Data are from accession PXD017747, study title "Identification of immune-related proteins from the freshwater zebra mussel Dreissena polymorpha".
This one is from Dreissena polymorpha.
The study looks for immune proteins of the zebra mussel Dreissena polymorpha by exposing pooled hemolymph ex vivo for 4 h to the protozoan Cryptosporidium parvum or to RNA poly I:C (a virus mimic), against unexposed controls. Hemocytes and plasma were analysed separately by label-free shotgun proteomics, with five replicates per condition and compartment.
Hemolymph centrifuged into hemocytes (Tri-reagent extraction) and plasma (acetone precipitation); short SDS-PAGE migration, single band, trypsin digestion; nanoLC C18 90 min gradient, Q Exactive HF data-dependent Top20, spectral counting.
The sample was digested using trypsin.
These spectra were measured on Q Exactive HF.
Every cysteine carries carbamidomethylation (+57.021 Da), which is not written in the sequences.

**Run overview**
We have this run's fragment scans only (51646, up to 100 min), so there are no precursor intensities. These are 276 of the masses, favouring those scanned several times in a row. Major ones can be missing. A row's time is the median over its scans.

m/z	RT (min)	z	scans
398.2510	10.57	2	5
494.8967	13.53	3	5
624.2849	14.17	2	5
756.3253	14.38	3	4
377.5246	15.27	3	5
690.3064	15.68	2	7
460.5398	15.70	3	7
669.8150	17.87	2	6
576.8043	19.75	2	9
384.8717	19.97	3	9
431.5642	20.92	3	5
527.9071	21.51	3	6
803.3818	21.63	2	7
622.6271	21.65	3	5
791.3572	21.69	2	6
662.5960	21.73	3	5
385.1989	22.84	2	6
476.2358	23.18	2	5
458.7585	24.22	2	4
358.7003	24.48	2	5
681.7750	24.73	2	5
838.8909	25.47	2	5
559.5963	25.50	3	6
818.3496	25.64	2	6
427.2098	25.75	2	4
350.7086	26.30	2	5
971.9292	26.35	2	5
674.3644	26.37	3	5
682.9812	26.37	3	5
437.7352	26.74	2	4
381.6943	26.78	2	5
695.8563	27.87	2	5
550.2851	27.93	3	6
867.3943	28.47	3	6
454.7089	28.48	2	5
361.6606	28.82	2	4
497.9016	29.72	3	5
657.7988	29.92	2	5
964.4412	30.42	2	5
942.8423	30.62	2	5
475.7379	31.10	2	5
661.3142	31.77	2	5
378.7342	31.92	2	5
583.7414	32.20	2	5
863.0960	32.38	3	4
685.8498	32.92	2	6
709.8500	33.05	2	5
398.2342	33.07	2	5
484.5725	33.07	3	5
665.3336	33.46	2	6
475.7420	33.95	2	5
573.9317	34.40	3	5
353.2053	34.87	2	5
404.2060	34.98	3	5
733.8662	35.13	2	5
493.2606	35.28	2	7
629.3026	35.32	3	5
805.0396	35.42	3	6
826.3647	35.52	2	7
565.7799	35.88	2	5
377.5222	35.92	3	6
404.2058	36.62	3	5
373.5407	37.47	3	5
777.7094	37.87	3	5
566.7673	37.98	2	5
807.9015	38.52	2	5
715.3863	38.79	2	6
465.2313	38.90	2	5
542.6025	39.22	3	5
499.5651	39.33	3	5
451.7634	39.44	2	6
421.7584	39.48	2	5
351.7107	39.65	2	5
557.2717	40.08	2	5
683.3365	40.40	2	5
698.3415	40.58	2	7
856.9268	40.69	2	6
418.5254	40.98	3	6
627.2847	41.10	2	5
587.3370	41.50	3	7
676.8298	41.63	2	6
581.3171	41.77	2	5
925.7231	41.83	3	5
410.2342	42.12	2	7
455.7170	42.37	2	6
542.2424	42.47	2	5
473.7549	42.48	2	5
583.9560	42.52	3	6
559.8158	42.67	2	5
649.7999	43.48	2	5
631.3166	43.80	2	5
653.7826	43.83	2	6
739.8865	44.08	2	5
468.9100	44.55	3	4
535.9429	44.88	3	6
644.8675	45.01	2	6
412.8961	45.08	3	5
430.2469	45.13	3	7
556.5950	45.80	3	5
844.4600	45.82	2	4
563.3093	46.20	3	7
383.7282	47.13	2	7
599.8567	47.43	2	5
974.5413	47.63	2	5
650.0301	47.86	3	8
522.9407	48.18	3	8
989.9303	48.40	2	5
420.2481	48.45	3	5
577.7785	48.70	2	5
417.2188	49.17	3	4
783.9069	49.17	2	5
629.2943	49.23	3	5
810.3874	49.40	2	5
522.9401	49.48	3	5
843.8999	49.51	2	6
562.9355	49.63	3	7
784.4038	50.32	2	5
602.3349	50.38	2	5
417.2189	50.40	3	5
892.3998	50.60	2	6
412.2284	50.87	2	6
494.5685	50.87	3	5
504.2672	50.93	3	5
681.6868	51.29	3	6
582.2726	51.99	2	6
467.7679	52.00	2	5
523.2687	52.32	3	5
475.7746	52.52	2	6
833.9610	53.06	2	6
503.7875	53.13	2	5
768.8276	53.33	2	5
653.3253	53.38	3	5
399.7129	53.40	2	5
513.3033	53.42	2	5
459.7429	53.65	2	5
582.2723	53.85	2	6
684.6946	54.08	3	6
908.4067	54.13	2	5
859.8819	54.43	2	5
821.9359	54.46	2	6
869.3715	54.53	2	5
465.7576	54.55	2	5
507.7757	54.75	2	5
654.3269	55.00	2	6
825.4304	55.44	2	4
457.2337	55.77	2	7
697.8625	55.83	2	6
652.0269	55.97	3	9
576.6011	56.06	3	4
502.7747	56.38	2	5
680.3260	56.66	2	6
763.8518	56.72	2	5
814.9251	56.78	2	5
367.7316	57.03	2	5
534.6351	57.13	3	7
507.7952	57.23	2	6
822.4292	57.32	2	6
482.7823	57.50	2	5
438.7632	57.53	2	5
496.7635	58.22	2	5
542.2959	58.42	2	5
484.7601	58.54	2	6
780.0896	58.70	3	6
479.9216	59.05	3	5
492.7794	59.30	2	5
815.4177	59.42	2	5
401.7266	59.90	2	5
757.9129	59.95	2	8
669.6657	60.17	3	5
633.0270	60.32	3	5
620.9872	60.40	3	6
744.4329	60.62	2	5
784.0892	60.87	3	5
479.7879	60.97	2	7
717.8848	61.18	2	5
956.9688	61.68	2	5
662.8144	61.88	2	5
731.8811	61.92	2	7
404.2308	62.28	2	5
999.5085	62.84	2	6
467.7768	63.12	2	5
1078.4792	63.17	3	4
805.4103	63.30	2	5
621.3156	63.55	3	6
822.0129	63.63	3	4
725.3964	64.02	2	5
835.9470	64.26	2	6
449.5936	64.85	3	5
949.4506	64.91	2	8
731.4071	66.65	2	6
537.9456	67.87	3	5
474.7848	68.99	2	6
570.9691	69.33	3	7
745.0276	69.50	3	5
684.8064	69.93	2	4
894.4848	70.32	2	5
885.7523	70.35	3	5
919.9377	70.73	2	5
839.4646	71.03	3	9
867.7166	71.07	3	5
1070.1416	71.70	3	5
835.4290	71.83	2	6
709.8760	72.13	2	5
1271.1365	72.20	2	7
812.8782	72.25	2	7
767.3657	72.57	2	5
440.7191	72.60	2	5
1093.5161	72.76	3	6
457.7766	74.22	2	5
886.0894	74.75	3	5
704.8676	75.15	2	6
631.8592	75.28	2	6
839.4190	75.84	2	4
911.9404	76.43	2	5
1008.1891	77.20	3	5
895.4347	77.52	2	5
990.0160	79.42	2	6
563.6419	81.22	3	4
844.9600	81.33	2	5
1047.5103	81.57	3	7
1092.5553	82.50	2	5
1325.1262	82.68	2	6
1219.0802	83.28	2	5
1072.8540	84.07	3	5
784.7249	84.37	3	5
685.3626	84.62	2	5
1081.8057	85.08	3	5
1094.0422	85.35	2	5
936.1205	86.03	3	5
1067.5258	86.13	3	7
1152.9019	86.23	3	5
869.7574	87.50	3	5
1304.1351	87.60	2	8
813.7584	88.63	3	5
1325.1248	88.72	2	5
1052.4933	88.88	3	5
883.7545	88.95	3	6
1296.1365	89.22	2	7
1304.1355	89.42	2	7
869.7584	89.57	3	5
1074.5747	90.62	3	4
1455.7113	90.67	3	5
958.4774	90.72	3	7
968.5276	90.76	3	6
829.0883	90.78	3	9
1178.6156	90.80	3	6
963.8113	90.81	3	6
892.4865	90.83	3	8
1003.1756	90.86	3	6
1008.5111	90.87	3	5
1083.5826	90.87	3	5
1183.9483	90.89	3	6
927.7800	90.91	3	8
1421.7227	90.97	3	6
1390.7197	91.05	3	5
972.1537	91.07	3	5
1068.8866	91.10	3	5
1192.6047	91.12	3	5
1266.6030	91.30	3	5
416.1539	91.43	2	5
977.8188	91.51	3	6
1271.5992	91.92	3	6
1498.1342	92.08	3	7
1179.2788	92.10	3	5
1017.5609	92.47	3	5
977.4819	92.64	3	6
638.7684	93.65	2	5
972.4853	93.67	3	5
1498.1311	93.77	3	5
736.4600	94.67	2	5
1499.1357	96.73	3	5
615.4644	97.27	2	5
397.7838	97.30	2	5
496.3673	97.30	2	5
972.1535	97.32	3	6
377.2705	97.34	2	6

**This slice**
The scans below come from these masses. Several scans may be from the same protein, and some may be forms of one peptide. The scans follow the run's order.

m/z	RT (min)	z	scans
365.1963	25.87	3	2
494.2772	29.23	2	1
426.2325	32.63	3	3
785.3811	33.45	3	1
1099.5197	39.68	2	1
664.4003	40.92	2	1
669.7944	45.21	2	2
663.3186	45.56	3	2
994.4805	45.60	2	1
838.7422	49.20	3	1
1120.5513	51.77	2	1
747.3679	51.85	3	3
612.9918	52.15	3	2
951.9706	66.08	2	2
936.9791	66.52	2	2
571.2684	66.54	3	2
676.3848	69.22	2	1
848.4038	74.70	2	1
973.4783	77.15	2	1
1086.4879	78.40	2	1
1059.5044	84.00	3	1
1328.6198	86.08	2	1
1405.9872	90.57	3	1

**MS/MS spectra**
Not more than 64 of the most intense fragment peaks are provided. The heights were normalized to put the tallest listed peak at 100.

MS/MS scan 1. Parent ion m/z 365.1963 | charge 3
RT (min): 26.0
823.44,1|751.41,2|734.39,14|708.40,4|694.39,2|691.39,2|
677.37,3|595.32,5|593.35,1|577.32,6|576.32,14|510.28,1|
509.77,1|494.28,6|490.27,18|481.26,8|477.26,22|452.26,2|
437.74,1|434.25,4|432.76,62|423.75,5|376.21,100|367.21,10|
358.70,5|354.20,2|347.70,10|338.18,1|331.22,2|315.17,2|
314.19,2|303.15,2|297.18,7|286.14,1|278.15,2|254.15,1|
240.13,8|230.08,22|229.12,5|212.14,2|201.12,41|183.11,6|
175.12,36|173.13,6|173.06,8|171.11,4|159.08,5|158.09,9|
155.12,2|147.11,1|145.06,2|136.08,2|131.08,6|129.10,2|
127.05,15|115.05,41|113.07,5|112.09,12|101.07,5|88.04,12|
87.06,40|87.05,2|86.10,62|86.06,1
Matched peaks: 175.12 -> y1 | 331.22 -> y2 | 494.28 -> y3 | 593.35 -> y4 | 297.18 -> y4++ | 694.39 -> y5 | 347.70 -> y5++ | 751.41 -> y6 | 376.21 -> y6++ | 432.76 -> y7++ | 490.27 -> y8++ | 115.05 -> b2 | 230.08 -> b3 | 158.09 -> y1-NH3 | 314.19 -> y2-NH3 | 477.26 -> y3-NH3 | 576.32 -> y4-NH3 | 677.37 -> y5-NH3 | 734.39 -> y6-NH3 | 367.21 -> y6-H2O++ | 423.75 -> y7-H2O++ | 481.26 -> y8-H2O++ | 509.77 -> y9-H2O++ | 87.06 -> a2 | 131.08 -> GT-CO internal | 145.06 -> GD-CO internal | 159.08 -> GT internal | 171.11 -> LG internal | 173.06 -> GD internal | 173.13 -> TV-CO internal | 183.11 -> TV-H2O internal | 201.12 -> TV internal | 229.12 -> DL internal | 286.14 -> GDL internal | 86.10 -> imm. L/I | 88.04 -> imm. D | 112.09 -> imm. R-NH3 | 136.08 -> imm. Y | 510.28 -> y9-H2O++ M+1
Call: GGDLGTVYRR
Estimated probability: 99%
Protein: Arginine kinase (DPMN_045310, A0A9D4I1A3)

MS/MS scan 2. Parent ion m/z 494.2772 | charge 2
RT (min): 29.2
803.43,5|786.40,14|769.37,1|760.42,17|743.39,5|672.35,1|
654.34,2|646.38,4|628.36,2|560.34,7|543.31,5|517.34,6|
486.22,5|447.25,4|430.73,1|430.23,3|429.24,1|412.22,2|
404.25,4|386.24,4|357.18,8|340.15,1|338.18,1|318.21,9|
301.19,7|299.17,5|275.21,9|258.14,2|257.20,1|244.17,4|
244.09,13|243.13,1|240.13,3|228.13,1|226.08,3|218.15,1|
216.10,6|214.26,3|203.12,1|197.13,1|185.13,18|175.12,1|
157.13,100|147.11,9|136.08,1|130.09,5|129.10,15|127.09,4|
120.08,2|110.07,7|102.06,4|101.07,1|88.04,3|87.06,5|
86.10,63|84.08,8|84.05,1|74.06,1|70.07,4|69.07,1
Matched peaks: 147.11 -> y1 | 275.21 -> y2 | 404.25 -> y3 | 517.34 -> y4 | 646.38 -> y5 | 760.42 -> y6 | 228.13 -> b2 | 129.10 -> y1-H2O | 130.09 -> y1-NH3 | 257.20 -> y2-H2O | 386.24 -> y3-H2O | 628.36 -> y5-H2O | 743.39 -> y6-NH3 | 412.22 -> b7-H2O++ | 87.06 -> a1 | 357.18 -> INE internal | 486.22 -> NELE internal | 84.05 -> imm. E-H2O | 84.08 -> imm. K-NH3 | 86.10 -> imm. L/I | 102.06 -> imm. E
Call: [+43.0058]-AINELEKK
Estimated probability: 70%
Lower-ranked matches: AINELEK[+43.0058]K (10%)
The fragments leave the site open.
Protein: Arginine kinase (DPMN_045310, A0A9D4I1A3), if the peptide is right

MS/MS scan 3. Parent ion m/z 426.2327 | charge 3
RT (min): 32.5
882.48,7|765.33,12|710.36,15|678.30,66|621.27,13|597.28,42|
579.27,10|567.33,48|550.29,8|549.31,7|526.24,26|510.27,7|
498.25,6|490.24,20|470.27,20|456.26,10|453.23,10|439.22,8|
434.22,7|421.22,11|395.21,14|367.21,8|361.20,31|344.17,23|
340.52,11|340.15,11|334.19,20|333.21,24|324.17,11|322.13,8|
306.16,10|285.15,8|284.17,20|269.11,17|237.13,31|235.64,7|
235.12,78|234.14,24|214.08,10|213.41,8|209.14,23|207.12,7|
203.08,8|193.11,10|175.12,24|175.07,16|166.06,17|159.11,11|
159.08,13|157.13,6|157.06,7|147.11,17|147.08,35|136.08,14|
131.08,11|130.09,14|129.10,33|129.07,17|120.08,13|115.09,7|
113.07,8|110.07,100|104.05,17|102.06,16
Matched peaks: 147.11 -> y1 | 234.14 -> y2 | 333.21 -> y3 | 470.27 -> y4 | 235.64 -> y4++ | 567.33 -> y5 | 284.17 -> y5++ | 882.48 -> y8 | 510.27 -> y9++ | 340.52 -> y9+++ | 159.08 -> b2 | 395.21 -> b4 | 526.24 -> b5 | 597.28 -> b6 | 710.36 -> b7 | 129.10 -> y1-H2O | 130.09 -> y1-NH3 | 549.31 -> y5-H2O | 579.27 -> b6-H2O | 131.08 -> a2 | 367.21 -> a4 | 498.25 -> a5 | 306.16 -> SVH-H2O internal | 324.17 -> SVH internal | 334.19 -> PHV internal | 340.15 -> HMA internal | 421.22 -> PHVS internal | 453.23 -> HMAI internal | 104.05 -> imm. M | 110.07 -> imm. H
Call: ASVHMAIPHVSK
Estimated probability: 99%
Protein: Arginine kinase (DPMN_045310, A0A9D4I1A3)

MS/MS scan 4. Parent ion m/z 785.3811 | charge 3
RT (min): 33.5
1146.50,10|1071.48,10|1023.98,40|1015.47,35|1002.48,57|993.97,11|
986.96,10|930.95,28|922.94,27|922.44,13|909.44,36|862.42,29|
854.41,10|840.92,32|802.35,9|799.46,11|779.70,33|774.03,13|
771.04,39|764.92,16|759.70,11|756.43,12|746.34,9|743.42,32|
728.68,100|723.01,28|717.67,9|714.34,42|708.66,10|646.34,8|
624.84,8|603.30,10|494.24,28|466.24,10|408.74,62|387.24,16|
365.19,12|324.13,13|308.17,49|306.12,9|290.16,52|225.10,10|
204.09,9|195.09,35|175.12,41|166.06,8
Matched peaks: 175.12 -> y1 | 408.74 -> y6++ | 646.34 -> y11++ | 862.42 -> y15++ | 930.95 -> y16++ | 1023.98 -> y18++ | 728.68 -> y19+++ | 308.17 -> b3 | 365.19 -> b4 | 494.24 -> b5 | 799.46 -> y6-NH3 | 922.44 -> y16-NH3++ | 986.96 -> y17-NH3++ | 1015.47 -> y18-NH3++ | 290.16 -> b3-H2O | 466.24 -> a5 | 779.70 -> precursor-NH3+++ | 195.09 -> HG internal | 225.10 -> HS internal | 306.12 -> HGE-H2O internal | 324.13 -> HGE internal | 922.94 -> y16-NH3++ M+1
Call: GIHGEHSESEGGVFDLSNK[+43.0058]RR
Estimated probability: 35%
Protein: Arginine kinase (DPMN_045310, A0A9D4I1A3), if the peptide is right

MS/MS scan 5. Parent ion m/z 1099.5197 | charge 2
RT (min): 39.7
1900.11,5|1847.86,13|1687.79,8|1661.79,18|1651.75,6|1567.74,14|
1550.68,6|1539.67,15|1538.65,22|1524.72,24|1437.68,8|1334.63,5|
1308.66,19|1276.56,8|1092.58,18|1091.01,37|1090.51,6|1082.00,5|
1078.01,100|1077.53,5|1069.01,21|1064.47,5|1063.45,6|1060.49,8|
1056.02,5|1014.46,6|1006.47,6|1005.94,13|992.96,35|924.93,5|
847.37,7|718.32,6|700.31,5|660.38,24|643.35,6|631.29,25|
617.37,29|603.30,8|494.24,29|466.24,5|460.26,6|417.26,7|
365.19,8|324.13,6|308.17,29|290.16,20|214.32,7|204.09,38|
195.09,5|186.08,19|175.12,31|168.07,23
Matched peaks: 175.12 -> y1 | 460.26 -> y3 | 660.38 -> y5 | 1567.74 -> y14 | 1014.46 -> y18++ | 308.17 -> b3 | 365.19 -> b4 | 494.24 -> b5 | 631.29 -> b6 | 718.32 -> b7 | 847.37 -> b8 | 1063.45 -> b10 | 1276.56 -> b13 | 1538.65 -> b15 | 1651.75 -> b16 | 643.35 -> y5-NH3 | 1334.63 -> y12-NH3 | 1687.79 -> y15-NH3 | 1005.94 -> y18-NH3++ | 290.16 -> b3-H2O | 700.31 -> b7-H2O | 466.24 -> a5 | 603.30 -> a6 | 1090.51 -> precursor-H2O++ | 1091.01 -> precursor-NH3++ | 195.09 -> HG internal | 324.13 -> HGE internal
Call: GIHGEHSESEGGVFDLSNK[+43.0058]R
Estimated probability: 85%
Protein: Arginine kinase (DPMN_045310, A0A9D4I1A3)

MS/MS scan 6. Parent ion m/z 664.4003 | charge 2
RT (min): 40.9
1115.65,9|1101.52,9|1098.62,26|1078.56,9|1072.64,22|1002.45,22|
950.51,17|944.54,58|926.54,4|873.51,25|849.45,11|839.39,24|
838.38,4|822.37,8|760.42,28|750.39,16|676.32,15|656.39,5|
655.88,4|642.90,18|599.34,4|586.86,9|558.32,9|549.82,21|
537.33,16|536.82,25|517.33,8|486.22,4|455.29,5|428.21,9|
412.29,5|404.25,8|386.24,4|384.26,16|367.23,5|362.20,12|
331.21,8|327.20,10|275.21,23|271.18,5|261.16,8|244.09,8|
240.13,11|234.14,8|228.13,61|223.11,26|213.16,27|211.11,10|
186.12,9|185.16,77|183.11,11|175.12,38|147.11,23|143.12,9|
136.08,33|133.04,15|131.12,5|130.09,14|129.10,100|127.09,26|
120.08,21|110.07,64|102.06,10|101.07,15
Matched peaks: 147.11 -> y1 | 275.21 -> y2 | 404.25 -> y3 | 517.33 -> y4 | 760.42 -> y6 | 873.51 -> y7 | 944.54 -> y8 | 1115.65 -> y9 | 558.32 -> y9++ | 213.16 -> b2 | 384.26 -> b3 | 455.29 -> b4 | 129.10 -> y1-H2O | 130.09 -> y1-NH3 | 386.24 -> y3-H2O | 926.54 -> y8-H2O | 1098.62 -> y9-NH3 | 549.82 -> y9-NH3++ | 367.23 -> b3-NH3 | 185.16 -> a2 | 428.21 -> AINE internal | 102.06 -> imm. E
Call: LVK[+43.0058]AINELEKK
Estimated probability: 90%
Protein: Arginine kinase (DPMN_045310, A0A9D4I1A3)

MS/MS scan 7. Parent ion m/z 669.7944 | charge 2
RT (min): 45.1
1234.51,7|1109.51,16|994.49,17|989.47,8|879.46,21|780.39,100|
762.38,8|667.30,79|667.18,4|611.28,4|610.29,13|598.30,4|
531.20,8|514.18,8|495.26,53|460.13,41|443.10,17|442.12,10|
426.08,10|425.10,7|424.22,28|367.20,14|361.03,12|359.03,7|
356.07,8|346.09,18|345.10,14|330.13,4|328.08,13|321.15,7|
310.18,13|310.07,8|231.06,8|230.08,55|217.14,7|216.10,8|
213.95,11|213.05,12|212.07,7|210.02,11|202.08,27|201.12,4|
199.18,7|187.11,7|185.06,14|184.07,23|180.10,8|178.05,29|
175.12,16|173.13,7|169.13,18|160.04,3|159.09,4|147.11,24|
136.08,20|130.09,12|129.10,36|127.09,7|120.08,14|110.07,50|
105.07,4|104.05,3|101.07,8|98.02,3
Matched peaks: 147.11 -> y1 | 310.18 -> y2 | 367.20 -> y3 | 424.22 -> y4 | 495.26 -> y5 | 610.29 -> y6 | 667.30 -> y7 | 780.39 -> y8 | 879.46 -> y9 | 994.49 -> y10 | 1109.51 -> y11 | 230.08 -> b2 | 345.10 -> b3 | 460.13 -> b4 | 129.10 -> y1-H2O | 130.09 -> y1-NH3 | 762.38 -> y8-H2O | 212.07 -> b2-H2O | 213.05 -> b2-NH3 | 328.08 -> b3-NH3 | 442.12 -> b4-H2O | 443.10 -> b4-NH3 | 202.08 -> a2 | 231.06 -> DD internal | 330.13 -> DDV internal | 346.09 -> DDD internal | 136.08 -> imm. Y
Call: NDDDVLGDAGGYK
Estimated probability: 99%
Protein: Arginine kinase (DPMN_045310, A0A9D4I1A3)

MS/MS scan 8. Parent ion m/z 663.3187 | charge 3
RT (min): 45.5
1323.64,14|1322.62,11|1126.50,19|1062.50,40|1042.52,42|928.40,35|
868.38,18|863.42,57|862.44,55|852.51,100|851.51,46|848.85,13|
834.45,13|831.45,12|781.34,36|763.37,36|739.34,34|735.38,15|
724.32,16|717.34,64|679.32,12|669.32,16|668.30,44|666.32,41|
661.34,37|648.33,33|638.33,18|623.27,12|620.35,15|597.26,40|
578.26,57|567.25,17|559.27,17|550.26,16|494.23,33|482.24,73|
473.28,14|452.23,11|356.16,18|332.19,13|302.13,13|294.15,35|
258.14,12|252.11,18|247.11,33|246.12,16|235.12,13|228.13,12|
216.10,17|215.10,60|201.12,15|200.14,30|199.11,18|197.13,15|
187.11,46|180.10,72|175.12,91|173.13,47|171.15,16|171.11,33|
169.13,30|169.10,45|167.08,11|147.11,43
Matched peaks: 147.11 -> y1 | 294.15 -> y2 | 494.23 -> y4 | 623.27 -> y5 | 724.32 -> y6 | 781.34 -> y7 | 928.40 -> y8 | 1126.50 -> y10 | 1322.62 -> y12 | 215.10 -> b2 | 302.13 -> b3 | 666.32 -> b6 | 763.37 -> b7 | 862.44 -> b8 | 559.27 -> y5-CH4SO | 717.34 -> y7-CH4SO | 1042.52 -> b10-H2O | 187.11 -> a2 | 735.38 -> a7 | 834.45 -> a8 | 452.23 -> SINH internal
Call: VDSINHPVPTFGTEAEM[+15.9949]K
Estimated probability: 99%
Protein: Arginine kinase (DPMN_045310, A0A9D4I1A3)

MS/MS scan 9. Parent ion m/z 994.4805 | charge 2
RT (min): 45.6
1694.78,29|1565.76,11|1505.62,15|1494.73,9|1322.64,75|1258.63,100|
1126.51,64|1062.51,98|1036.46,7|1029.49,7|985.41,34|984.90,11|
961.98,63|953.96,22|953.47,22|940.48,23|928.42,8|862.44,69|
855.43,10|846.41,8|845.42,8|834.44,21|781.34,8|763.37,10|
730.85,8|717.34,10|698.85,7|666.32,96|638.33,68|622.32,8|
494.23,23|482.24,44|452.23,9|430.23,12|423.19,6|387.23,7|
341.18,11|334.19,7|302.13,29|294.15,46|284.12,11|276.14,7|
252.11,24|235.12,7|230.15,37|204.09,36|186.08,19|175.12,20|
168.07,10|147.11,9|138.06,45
Same neutral mass as scan 8, at another charge and at about the same time. The peaks in common include that scan's b7, b8, y1, y2, y4, y7, y10 and y12.
Matched peaks: 147.11 -> y1 | 294.15 -> y2 | 423.19 -> y3 | 494.23 -> y4 | 781.34 -> y7 | 1126.51 -> y10 | 1322.64 -> y12 | 302.13 -> b3 | 666.32 -> b6 | 763.37 -> b7 | 862.44 -> b8 | 1494.73 -> b14 | 1565.76 -> b15 | 1694.78 -> b16 | 230.15 -> y2-CH4SO | 276.14 -> y2-H2O | 430.23 -> y4-CH4SO | 717.34 -> y7-CH4SO | 1062.51 -> y10-CH4SO | 1258.63 -> y12-CH4SO | 284.12 -> b3-H2O | 845.42 -> b8-NH3 | 638.33 -> a6 | 834.44 -> a8 | 334.19 -> HPV internal | 452.23 -> SINH internal
Call: VDSINHPVPTFGTEAEM[+15.9949]K
Estimated probability: 99%
Protein: Arginine kinase (DPMN_045310, A0A9D4I1A3)

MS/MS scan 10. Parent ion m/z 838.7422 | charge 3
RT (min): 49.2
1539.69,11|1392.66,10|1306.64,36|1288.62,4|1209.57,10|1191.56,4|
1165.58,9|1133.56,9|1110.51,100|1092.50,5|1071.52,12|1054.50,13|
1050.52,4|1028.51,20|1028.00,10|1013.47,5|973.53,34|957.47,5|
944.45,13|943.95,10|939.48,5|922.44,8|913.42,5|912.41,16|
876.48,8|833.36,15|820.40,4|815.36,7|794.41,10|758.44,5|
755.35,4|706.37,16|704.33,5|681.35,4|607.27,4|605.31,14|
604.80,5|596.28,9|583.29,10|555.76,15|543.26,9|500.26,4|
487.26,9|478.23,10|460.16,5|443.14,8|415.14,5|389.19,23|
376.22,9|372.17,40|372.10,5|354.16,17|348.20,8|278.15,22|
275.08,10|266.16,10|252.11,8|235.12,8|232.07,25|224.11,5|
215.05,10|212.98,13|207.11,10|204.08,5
Matched peaks: 278.15 -> y2 | 478.23 -> y4 | 607.27 -> y5 | 912.41 -> y8 | 1013.47 -> y9 | 1110.51 -> y10 | 555.76 -> y10++ | 1209.57 -> y11 | 1306.64 -> y12 | 372.17 -> b3 | 543.26 -> b4 | 957.47 -> b8 | 1071.52 -> b9 | 604.80 -> b10++ | 1054.50 -> b19++ | 389.19 -> y3-H2O | 1092.50 -> y10-H2O | 354.16 -> b3-H2O | 939.48 -> b8-H2O | 1191.56 -> b10-NH3 | 596.28 -> b10-NH3++ | 1288.62 -> b11-NH3 | 207.11 -> a2 | 224.11 -> NH-CO internal | 235.12 -> HP internal | 252.11 -> NH internal
Call: AYHK[+43.0058]VDSINHPVPTFGTEAEMK
Estimated probability: 85%
Protein: Arginine kinase (DPMN_045310, A0A9D4I1A3)

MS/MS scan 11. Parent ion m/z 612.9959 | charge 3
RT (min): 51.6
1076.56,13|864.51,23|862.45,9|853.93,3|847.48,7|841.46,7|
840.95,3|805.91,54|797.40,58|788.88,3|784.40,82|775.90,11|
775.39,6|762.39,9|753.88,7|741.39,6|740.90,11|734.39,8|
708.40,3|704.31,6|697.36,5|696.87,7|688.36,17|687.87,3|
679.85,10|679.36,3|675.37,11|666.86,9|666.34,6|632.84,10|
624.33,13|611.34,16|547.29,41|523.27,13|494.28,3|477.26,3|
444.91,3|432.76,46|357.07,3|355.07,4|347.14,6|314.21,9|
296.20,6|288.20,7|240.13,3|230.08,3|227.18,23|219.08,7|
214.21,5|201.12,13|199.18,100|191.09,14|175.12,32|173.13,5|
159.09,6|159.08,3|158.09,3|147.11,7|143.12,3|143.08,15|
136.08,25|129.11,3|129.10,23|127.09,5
Compared with scan 1, the neutral mass is about 743.40 Da heavier. Recurring here: that scan's y1, y3 and y7++.
Matched peaks: 175.12 -> y1 | 494.28 -> y3 | 864.51 -> y7 | 432.76 -> y7++ | 547.29 -> y10++ | 632.84 -> y11++ | 696.87 -> y12++ | 762.39 -> y13++ | 805.91 -> y14++ | 862.45 -> y15++ | 227.18 -> b2 | 314.21 -> b3 | 753.88 -> b14++ | 158.09 -> y1-NH3 | 477.26 -> y3-NH3 | 734.39 -> y6-NH3 | 847.48 -> y7-NH3 | 624.33 -> y11-NH3++ | 687.87 -> y12-H2O++ | 688.36 -> y12-NH3++ | 797.40 -> y14-NH3++ | 296.20 -> b3-H2O | 784.40 -> b7-NH3 | 199.18 -> a2 | 159.08 -> GT internal | 173.13 -> IS-CO internal | 191.09 -> SM-CO internal | 201.12 -> IS internal | 219.08 -> SM internal | 230.08 -> GGD internal | 347.14 -> SMQ internal | 129.11 -> imm. R | 136.08 -> imm. Y
Call: LISMQK[+43.0058]GGDLGTVYRR
Estimated probability: 85%
Protein: Arginine kinase (DPMN_045310, A0A9D4I1A3)

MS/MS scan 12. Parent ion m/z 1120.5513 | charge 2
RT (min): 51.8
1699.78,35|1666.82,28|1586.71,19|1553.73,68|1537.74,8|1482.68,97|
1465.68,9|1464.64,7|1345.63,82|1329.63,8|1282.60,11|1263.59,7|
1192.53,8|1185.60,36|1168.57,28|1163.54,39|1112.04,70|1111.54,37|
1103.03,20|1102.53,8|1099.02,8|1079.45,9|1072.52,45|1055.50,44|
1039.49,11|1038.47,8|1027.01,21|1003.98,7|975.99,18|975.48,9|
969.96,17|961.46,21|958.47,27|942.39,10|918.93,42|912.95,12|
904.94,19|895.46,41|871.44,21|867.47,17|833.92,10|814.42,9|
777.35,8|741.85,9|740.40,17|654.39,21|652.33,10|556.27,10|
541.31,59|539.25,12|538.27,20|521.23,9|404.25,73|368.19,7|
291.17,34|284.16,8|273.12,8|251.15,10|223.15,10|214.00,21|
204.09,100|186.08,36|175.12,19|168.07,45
Matched peaks: 291.17 -> y3 | 404.25 -> y4 | 541.31 -> y5 | 654.39 -> y6 | 814.42 -> y7 | 871.44 -> y8 | 958.47 -> y9 | 1072.52 -> y10 | 1185.60 -> y11 | 1345.63 -> y12 | 1482.68 -> y13 | 741.85 -> y13++ | 1553.73 -> y14 | 777.35 -> y14++ | 1666.82 -> y15 | 833.92 -> y15++ | 912.95 -> y17++ | 969.96 -> y18++ | 895.46 -> b9 | 1055.50 -> b10 | 1168.57 -> b11 | 1282.60 -> b12 | 1586.71 -> b15 | 1699.78 -> b16 | 918.93 -> b17++ | 975.48 -> b18++ | 1003.98 -> b19++ | 1465.68 -> y13-NH3 | 961.46 -> y18-NH3++ | 284.16 -> b3-H2O | 556.27 -> b6-H2O | 740.40 -> b8-H2O | 1038.47 -> b10-NH3 | 867.47 -> a9 | 1111.54 -> precursor-H2O++ | 1112.04 -> precursor-NH3++ | 223.15 -> LH-CO internal | 251.15 -> LH internal | 273.12 -> NGT internal | 1039.49 -> b10-NH3 M+1
Call: TSLNGTLAHCINSGCLHLGSK
Estimated probability: 99%
Protein: Arginine kinase (DPMN_045310, A0A9D4I1A3)

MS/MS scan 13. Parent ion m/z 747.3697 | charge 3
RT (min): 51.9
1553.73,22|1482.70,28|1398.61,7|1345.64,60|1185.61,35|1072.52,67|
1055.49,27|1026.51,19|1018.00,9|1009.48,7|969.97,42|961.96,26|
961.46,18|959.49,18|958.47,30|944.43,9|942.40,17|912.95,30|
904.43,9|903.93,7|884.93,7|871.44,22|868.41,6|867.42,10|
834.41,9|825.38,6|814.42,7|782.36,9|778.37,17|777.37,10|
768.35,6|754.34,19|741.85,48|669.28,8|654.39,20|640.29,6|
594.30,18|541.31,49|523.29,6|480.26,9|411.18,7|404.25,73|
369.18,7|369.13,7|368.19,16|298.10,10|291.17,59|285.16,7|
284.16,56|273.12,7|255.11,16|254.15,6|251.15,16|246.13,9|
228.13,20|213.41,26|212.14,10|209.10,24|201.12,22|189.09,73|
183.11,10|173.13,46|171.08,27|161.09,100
Same neutral mass as scan 12, in a different charge state and at about the same time. Shared peaks include scan 12's y11, y12, y13, y13++, y14, y14++, y17++ and y18++.
Matched peaks: 291.17 -> y3 | 404.25 -> y4 | 541.31 -> y5 | 654.39 -> y6 | 814.42 -> y7 | 871.44 -> y8 | 958.47 -> y9 | 1072.52 -> y10 | 1185.61 -> y11 | 1345.64 -> y12 | 1482.70 -> y13 | 741.85 -> y13++ | 1553.73 -> y14 | 777.37 -> y14++ | 912.95 -> y17++ | 969.97 -> y18++ | 1026.51 -> y19++ | 189.09 -> b2 | 1055.49 -> b10 | 523.29 -> y5-H2O | 768.35 -> y14-H2O++ | 825.38 -> y15-NH3++ | 903.93 -> y17-H2O++ | 904.43 -> y17-NH3++ | 961.46 -> y18-NH3++ | 1018.00 -> y19-NH3++ | 171.08 -> b2-H2O | 284.16 -> b3-H2O | 161.09 -> a2 | 173.13 -> SL-CO internal | 183.11 -> SL-H2O internal | 201.12 -> SL internal | 209.10 -> AH internal | 228.13 -> LN internal | 251.15 -> LH internal | 255.11 -> NGT-H2O internal | 273.12 -> NGT internal | 298.10 -> HC internal | 411.18 -> HCI internal | 961.96 -> y18-NH3++ M+1
Call: TSLNGTLAHCINSGCLHLGSK
Estimated probability: 99%
Protein: Arginine kinase (DPMN_045310, A0A9D4I1A3)

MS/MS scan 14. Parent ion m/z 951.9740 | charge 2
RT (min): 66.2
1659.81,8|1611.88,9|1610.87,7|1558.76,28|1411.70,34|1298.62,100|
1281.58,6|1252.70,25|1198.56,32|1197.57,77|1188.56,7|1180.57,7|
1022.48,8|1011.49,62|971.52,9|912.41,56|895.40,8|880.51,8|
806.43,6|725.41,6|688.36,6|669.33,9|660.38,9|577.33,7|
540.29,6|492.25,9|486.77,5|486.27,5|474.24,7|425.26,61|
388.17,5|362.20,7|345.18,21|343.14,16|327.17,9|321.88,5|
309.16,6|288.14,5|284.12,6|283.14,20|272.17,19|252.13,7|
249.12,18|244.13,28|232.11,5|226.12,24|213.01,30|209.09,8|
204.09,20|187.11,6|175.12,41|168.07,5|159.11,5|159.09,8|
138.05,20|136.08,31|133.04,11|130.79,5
Matched peaks: 175.12 -> y1 | 425.26 -> y3 | 540.29 -> y4 | 669.33 -> y5 | 912.41 -> y7 | 1011.49 -> y8 | 1197.57 -> y9 | 1298.62 -> y10 | 1411.70 -> y11 | 1558.76 -> y12 | 1659.81 -> y13 | 244.13 -> b2 | 345.18 -> b3 | 492.25 -> b4 | 895.40 -> y7-NH3 | 1281.58 -> y10-NH3 | 226.12 -> b2-H2O | 327.17 -> b3-H2O | 474.24 -> b4-H2O | 688.36 -> b6-H2O | 249.12 -> TF internal | 288.14 -> TW internal | 362.20 -> TFL internal | 159.09 -> imm. W
Call: DKTFLTWVNEEDHLR
Estimated probability: 99%
Protein: Arginine kinase (DPMN_045310, A0A9D4I1A3)

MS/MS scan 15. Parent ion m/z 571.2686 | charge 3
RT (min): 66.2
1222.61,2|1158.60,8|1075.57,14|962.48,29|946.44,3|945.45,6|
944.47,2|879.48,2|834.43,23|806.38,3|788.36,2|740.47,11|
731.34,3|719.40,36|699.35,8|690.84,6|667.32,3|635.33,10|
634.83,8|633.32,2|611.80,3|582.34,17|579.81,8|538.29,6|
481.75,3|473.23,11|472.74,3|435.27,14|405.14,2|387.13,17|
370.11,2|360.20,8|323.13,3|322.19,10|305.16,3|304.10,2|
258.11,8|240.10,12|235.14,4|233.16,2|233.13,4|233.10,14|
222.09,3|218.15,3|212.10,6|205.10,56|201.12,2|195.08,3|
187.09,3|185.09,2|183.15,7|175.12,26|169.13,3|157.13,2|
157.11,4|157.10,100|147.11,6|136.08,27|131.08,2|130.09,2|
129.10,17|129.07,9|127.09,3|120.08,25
Matched peaks: 175.12 -> y1 | 322.19 -> y2 | 435.27 -> y3 | 582.34 -> y4 | 719.40 -> y5 | 360.20 -> y5++ | 834.43 -> y6 | 962.48 -> y7 | 481.75 -> y7++ | 1075.57 -> y8 | 538.29 -> y8++ | 1222.61 -> y9 | 611.80 -> y9++ | 233.10 -> b2 | 305.16 -> y2-NH3 | 944.47 -> y7-H2O | 945.45 -> y7-NH3 | 472.74 -> y7-H2O++ | 473.23 -> y7-NH3++ | 1158.60 -> y9-CH4SO | 579.81 -> y9-CH4SO++ | 667.32 -> y10-NH3++ | 731.34 -> y11-H2O++ | 205.10 -> a2 | 240.10 -> EQ-H2O internal | 258.11 -> EQ internal | 387.13 -> EQM[+15.9949]-H2O internal | 405.14 -> EQM[+15.9949] internal | 120.08 -> imm. F
Call: TMEQM[+15.9949]IQDHFLFR
Estimated probability: 99%
Protein: Arginine kinase (DPMN_045310, A0A9D4I1A3)

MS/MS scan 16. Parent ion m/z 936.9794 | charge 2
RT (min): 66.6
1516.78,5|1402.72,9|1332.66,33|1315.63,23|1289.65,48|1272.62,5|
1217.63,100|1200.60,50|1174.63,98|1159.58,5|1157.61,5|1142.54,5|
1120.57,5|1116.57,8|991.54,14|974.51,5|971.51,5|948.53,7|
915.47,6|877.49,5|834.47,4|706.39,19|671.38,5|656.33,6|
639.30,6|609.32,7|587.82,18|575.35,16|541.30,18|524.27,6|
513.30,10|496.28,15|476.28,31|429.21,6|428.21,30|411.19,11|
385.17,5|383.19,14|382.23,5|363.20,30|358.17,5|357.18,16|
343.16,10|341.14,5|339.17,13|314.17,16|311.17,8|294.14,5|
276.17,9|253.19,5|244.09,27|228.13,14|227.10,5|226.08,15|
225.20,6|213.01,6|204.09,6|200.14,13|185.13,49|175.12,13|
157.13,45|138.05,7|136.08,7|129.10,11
Matched peaks: 175.12 -> y1 | 276.17 -> y2 | 363.20 -> y3 | 476.28 -> y4 | 575.35 -> y5 | 706.39 -> y6 | 877.49 -> y7 | 991.54 -> y8 | 1120.57 -> y9 | 1217.63 -> y10 | 609.32 -> y10++ | 1332.66 -> y11 | 185.13 -> b2 | 314.17 -> b3 | 428.21 -> b4 | 541.30 -> b5 | 656.33 -> b6 | 974.51 -> y8-NH3 | 1200.60 -> y10-NH3 | 1315.63 -> y11-NH3 | 411.19 -> b4-NH3 | 524.27 -> b5-NH3 | 639.30 -> b6-NH3 | 157.13 -> a2 | 513.30 -> a5 | 200.14 -> NI-CO internal | 226.08 -> EN-H2O internal | 227.10 -> PE internal | 228.13 -> NI internal | 244.09 -> EN internal | 339.17 -> LEN-H2O internal | 341.14 -> PEN internal | 343.16 -> NID internal | 357.18 -> LEN internal
Call: ALENIDPENK[+43.0058]MVLSTR
Estimated probability: 90%
Protein: Arginine kinase (DPMN_045310, A0A9D4I1A3)

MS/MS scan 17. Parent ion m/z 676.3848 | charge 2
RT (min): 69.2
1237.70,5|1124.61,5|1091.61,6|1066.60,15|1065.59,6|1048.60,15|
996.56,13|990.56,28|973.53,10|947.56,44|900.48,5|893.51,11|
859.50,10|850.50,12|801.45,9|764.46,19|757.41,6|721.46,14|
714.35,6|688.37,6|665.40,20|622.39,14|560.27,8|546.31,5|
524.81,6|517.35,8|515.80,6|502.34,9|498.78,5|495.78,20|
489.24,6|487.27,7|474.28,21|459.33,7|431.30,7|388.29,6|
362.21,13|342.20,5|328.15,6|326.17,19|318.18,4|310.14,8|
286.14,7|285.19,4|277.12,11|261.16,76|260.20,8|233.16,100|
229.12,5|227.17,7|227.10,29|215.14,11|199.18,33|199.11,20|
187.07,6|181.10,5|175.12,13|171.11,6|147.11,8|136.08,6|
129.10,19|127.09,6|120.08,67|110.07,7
Matched peaks: 147.11 -> y1 | 260.20 -> y2 | 431.30 -> y3 | 502.34 -> y4 | 665.40 -> y5 | 764.46 -> y6 | 893.51 -> y7 | 990.56 -> y8 | 495.78 -> y8++ | 1091.61 -> y9 | 546.31 -> y9++ | 261.16 -> b2 | 362.21 -> b3 | 129.10 -> y1-H2O | 973.53 -> y8-NH3 | 487.27 -> y8-NH3++ | 233.16 -> a2 | 171.11 -> TP-CO internal | 181.10 -> TP-H2O internal | 199.11 -> TP internal | 215.14 -> LT internal | 227.10 -> PE internal | 229.12 -> EV internal | 285.19 -> K[+43.0058]L internal | 310.14 -> TPE-H2O internal | 326.17 -> PEV internal | 328.15 -> TPE internal | 489.24 -> PEVY internal | 560.27 -> PEVYA internal | 120.08 -> imm. F | 136.08 -> imm. Y
Call: FLTPEVYAK[+43.0058]LK
Estimated probability: 85%
Protein: Arginine kinase (DPMN_045310, A0A9D4I1A3)

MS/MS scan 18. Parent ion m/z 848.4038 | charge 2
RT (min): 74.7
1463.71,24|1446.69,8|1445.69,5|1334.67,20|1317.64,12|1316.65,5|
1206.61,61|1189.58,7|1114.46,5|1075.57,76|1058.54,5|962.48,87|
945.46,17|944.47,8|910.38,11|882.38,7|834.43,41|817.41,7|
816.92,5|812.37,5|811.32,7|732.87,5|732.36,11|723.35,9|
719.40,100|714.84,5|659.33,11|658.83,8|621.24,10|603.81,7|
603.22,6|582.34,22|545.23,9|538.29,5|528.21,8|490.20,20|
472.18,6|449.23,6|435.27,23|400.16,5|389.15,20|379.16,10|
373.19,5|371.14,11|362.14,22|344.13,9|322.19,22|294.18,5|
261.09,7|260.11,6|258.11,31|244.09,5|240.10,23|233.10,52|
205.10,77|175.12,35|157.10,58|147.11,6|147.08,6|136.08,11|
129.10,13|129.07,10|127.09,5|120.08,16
Relative to scan 15, this peptide measures about 15.99 Da lighter. The peaks in common include that scan's y2, y3, y4, y5, y6, y7, y8 and y8++. Shifted by that mass, divided by the ion's charge: scan 15's y9 to 1206.61, y9++ to 603.81.
Matched peaks: 175.12 -> y1 | 322.19 -> y2 | 435.27 -> y3 | 582.34 -> y4 | 719.40 -> y5 | 834.43 -> y6 | 962.48 -> y7 | 1075.57 -> y8 | 538.29 -> y8++ | 1206.61 -> y9 | 603.81 -> y9++ | 1334.67 -> y10 | 1463.71 -> y11 | 732.36 -> y11++ | 233.10 -> b2 | 362.14 -> b3 | 490.20 -> b4 | 621.24 -> b5 | 1114.46 -> b9 | 944.47 -> y7-H2O | 945.46 -> y7-NH3 | 1058.54 -> y8-NH3 | 1189.58 -> y9-NH3 | 1316.65 -> y10-H2O | 1317.64 -> y10-NH3 | 658.83 -> y10-H2O++ | 659.33 -> y10-NH3++ | 1445.69 -> y11-H2O | 1446.69 -> y11-NH3 | 723.35 -> y11-H2O++ | 344.13 -> b3-H2O | 472.18 -> b4-H2O | 603.22 -> b5-H2O | 205.10 -> a2 | 240.10 -> EQ-H2O internal | 244.09 -> QD internal | 258.11 -> EQ internal | 260.11 -> QM internal | 261.09 -> ME internal | 371.14 -> MEQ-H2O internal | 373.19 -> QMI internal | 389.15 -> MEQ internal | 120.08 -> imm. F
Call: TMEQMIQDHFLFR
Estimated probability: 99%
Protein: Arginine kinase (DPMN_045310, A0A9D4I1A3)

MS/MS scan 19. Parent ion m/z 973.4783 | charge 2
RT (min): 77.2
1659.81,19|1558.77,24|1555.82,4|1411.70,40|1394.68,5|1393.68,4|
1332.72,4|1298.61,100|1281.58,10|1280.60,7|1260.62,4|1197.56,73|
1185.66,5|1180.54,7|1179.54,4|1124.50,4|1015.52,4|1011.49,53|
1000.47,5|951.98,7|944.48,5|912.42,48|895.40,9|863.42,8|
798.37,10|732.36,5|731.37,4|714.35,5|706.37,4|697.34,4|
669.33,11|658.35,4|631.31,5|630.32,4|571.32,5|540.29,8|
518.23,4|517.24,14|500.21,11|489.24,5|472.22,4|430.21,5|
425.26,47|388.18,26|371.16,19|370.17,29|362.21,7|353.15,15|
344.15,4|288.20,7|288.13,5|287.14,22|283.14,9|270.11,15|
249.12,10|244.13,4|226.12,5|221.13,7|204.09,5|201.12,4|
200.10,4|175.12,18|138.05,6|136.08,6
Compared with scan 14, the neutral mass is about 43.01 Da heavier. Recurring here: that scan's y5, y7, y8, y9, y10, y11, y12 and y13. Moved by the same mass: that scan's b2 to 287.14, b3 to 388.18.
Matched peaks: 175.12 -> y1 | 288.20 -> y2 | 425.26 -> y3 | 540.29 -> y4 | 669.33 -> y5 | 798.37 -> y6 | 912.42 -> y7 | 1011.49 -> y8 | 1197.56 -> y9 | 1298.61 -> y10 | 1411.70 -> y11 | 1558.77 -> y12 | 1659.81 -> y13 | 287.14 -> b2 | 388.18 -> b3 | 895.40 -> y7-NH3 | 1179.54 -> y9-H2O | 1180.54 -> y9-NH3 | 1280.60 -> y10-H2O | 1281.58 -> y10-NH3 | 1393.68 -> y11-H2O | 1394.68 -> y11-NH3 | 697.34 -> y11-H2O++ | 270.11 -> b2-NH3 | 370.17 -> b3-H2O | 371.16 -> b3-NH3 | 517.24 -> b4-H2O | 518.23 -> b4-NH3 | 630.32 -> b5-H2O | 631.31 -> b5-NH3 | 731.37 -> b6-H2O | 732.36 -> b6-NH3 | 221.13 -> TF-CO internal | 249.12 -> TF internal | 288.13 -> TW internal | 362.21 -> TFL internal
Call: DK[+43.0058]TFLTWVNEEDHLR
Estimated probability: 90%
Protein: Arginine kinase (DPMN_045310, A0A9D4I1A3)

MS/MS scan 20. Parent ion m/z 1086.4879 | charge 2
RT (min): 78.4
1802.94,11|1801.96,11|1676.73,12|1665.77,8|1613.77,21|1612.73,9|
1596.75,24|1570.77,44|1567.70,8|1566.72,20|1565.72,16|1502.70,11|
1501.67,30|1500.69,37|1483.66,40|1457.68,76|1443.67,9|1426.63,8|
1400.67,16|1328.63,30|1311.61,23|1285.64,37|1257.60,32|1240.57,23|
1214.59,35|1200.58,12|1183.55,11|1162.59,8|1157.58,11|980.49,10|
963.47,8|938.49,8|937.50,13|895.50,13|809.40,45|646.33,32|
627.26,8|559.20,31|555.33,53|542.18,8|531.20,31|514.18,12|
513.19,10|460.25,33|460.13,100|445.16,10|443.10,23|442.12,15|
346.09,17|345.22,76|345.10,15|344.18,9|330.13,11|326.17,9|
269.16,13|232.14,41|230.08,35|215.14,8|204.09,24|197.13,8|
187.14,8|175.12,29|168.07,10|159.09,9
Compared with scan 7, this peptide measures about 833.39 Da heavier. Recurring here: that scan's b2, b3 and b4. Moved by the same mass: that scan's y1 to 980.49 (y7 here), y3 to 1200.58 (y9 here), y4 to 1257.60 (y10 here), y5 to 1328.63 (y11 here), y6 to 1443.67 (y12 here).
Matched peaks: 175.12 -> y1 | 232.14 -> y2 | 345.22 -> y3 | 460.25 -> y4 | 646.33 -> y5 | 809.40 -> y6 | 980.49 -> y7 | 1200.58 -> y9 | 1257.60 -> y10 | 1328.63 -> y11 | 1443.67 -> y12 | 1500.69 -> y13 | 1613.77 -> y14 | 230.08 -> b2 | 345.10 -> b3 | 460.13 -> b4 | 559.20 -> b5 | 963.47 -> y7-NH3 | 1183.55 -> y9-NH3 | 1240.57 -> y10-NH3 | 1311.61 -> y11-NH3 | 1426.63 -> y12-NH3 | 1483.66 -> y13-NH3 | 1596.75 -> y14-NH3 | 442.12 -> b4-H2O | 443.10 -> b4-NH3 | 542.18 -> b5-NH3 | 531.20 -> a5 | 330.13 -> DDV internal | 346.09 -> DDD internal | 445.16 -> DDDV internal | 159.09 -> imm. W
Call: NDDDVLGDAGGYK[+43.0058]YWDIGR
Estimated probability: 90%
Protein: Arginine kinase (DPMN_045310, A0A9D4I1A3)

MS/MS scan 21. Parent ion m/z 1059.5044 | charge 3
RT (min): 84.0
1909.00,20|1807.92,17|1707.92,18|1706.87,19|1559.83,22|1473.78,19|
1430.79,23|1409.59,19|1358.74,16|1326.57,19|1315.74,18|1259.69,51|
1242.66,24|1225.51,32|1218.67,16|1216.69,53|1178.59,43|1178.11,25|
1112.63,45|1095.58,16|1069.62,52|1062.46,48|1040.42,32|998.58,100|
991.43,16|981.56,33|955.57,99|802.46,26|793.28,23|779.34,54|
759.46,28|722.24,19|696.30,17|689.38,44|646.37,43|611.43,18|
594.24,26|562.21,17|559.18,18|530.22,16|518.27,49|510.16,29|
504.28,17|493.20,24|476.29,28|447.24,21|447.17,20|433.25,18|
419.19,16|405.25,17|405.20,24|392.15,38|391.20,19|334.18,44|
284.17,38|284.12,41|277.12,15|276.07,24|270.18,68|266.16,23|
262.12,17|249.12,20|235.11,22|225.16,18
Matched peaks: nothing assigned
Call: none found

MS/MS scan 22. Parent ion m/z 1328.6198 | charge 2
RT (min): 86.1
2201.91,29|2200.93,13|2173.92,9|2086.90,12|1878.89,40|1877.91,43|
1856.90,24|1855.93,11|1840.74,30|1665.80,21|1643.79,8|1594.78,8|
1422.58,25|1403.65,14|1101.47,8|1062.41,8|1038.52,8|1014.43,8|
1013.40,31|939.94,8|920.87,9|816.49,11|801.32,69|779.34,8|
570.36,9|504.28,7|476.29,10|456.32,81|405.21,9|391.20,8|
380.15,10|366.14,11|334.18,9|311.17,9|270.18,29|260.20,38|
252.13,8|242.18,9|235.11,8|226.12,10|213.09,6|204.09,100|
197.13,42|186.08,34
Matched peaks: 260.20 -> y2 | 456.32 -> y4 | 570.36 -> y5 | 816.49 -> y7 | 1594.78 -> y13 | 1665.80 -> y14 | 1877.91 -> y16 | 270.18 -> b3 | 504.28 -> b5 | 779.34 -> b7 | 1840.74 -> b16 | 2086.90 -> b18 | 2200.93 -> b19 | 242.18 -> a3 | 476.29 -> a5 | 334.18 -> GIY internal
Call: VGIYACDPDAYTTFEDVFNPVIK plus a sodium ion in place of a proton (+21.982 Da), site not determined
Estimated probability: 40%
Protein: Arginine kinase (DPMN_045310, A0A9D4I1A3), if the peptide is right

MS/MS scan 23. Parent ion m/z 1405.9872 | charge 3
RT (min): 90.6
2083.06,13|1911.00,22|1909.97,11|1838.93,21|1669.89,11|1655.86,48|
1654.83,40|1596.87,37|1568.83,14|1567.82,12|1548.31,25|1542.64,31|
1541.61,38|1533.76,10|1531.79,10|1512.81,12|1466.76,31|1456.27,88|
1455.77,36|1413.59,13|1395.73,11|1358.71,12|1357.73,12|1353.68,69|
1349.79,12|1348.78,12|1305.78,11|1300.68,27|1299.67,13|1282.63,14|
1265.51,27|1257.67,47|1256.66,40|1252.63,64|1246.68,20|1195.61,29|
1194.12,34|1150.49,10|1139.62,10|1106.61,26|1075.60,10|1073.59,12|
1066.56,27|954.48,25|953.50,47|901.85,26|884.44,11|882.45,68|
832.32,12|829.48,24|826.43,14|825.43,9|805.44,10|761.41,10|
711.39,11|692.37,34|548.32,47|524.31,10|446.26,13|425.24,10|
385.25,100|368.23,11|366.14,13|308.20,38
Matched peaks: 385.25 -> y3 | 548.32 -> y4 | 711.39 -> y5 | 825.43 -> y6 | 882.45 -> y7 | 953.50 -> y8 | 1066.56 -> y9 | 1195.61 -> y10 | 1252.63 -> y11 | 1353.68 -> y12 | 1466.76 -> y13 | 1567.82 -> y14 | 1654.83 -> y15 | 1909.97 -> y18 | 1150.49 -> b10 | 1265.51 -> b11 | 1541.61 -> b13 | 368.23 -> y3-NH3 | 826.43 -> y6 M+1 | 1568.83 -> y14 M+1
Call: YPFPPACTSEDFENM[+15.9949]EADSVAALSTLTGELAGNYYPLR selected as M+3
Estimated probability: 90%
Protein: Arginine kinase (DPMN_045310, A0A9D4I1A3)

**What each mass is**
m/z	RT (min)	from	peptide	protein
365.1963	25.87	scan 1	GGDLGTVYRR	Arginine kinase (A0A9D4I1A3)
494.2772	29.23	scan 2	[+43.0058]-AINELEKK (uncertain)	Arginine kinase (A0A9D4I1A3), if the peptide is right
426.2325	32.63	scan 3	ASVHMAIPHVSK	Arginine kinase (A0A9D4I1A3)
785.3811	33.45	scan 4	GIHGEHSESEGGVFDLSNK[+43.0058]RR (only a guess)	Arginine kinase (A0A9D4I1A3), if the peptide is right
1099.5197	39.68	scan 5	GIHGEHSESEGGVFDLSNK[+43.0058]R	Arginine kinase (A0A9D4I1A3)
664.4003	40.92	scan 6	LVK[+43.0058]AINELEKK	Arginine kinase (A0A9D4I1A3)
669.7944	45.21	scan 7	NDDDVLGDAGGYK	Arginine kinase (A0A9D4I1A3)
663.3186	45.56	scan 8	VDSINHPVPTFGTEAEM[+15.9949]K	Arginine kinase (A0A9D4I1A3)
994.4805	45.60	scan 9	VDSINHPVPTFGTEAEM[+15.9949]K	Arginine kinase (A0A9D4I1A3)
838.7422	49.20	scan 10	AYHK[+43.0058]VDSINHPVPTFGTEAEMK	Arginine kinase (A0A9D4I1A3)
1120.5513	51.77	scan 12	TSLNGTLAHCINSGCLHLGSK	Arginine kinase (A0A9D4I1A3)
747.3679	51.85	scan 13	TSLNGTLAHCINSGCLHLGSK	Arginine kinase (A0A9D4I1A3)
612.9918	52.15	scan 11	LISMQK[+43.0058]GGDLGTVYRR	Arginine kinase (A0A9D4I1A3)
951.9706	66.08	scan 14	DKTFLTWVNEEDHLR	Arginine kinase (A0A9D4I1A3)
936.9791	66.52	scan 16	ALENIDPENK[+43.0058]MVLSTR	Arginine kinase (A0A9D4I1A3)
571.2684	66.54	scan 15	TMEQM[+15.9949]IQDHFLFR	Arginine kinase (A0A9D4I1A3)
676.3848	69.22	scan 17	FLTPEVYAK[+43.0058]LK	Arginine kinase (A0A9D4I1A3)
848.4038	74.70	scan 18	TMEQMIQDHFLFR	Arginine kinase (A0A9D4I1A3)
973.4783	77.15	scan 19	DK[+43.0058]TFLTWVNEEDHLR	Arginine kinase (A0A9D4I1A3)
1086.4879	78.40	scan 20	NDDDVLGDAGGYK[+43.0058]YWDIGR	Arginine kinase (A0A9D4I1A3)
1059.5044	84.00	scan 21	unknown	-
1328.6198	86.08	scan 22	VGIYACDPDAYTTFEDVFNPVIK and a sodium ion in place of a proton (+21.982 Da), position not fixed by the fragments (only a guess)	Arginine kinase (A0A9D4I1A3), if the peptide is right
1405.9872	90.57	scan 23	YPFPPACTSEDFENM[+15.9949]EADSVAALSTLTGELAGNYYPLR selected as M+3	Arginine kinase (A0A9D4I1A3)

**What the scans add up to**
- Scans 1, 3, 5, 6, 7, 8, 9, 10, 11, 12, 13, 14, 15, 16, 17, 18, 19, 20 and 23: 15 peptides of Arginine kinase (DPMN_045310, A0A9D4I1A3). These scans cover residues 435-445, 449-469, 493-530, 540-577, 583-614, 621-662, 687-698 and 715-734 of its 765 residues. Scans 2, 4 and 22 may belong here too.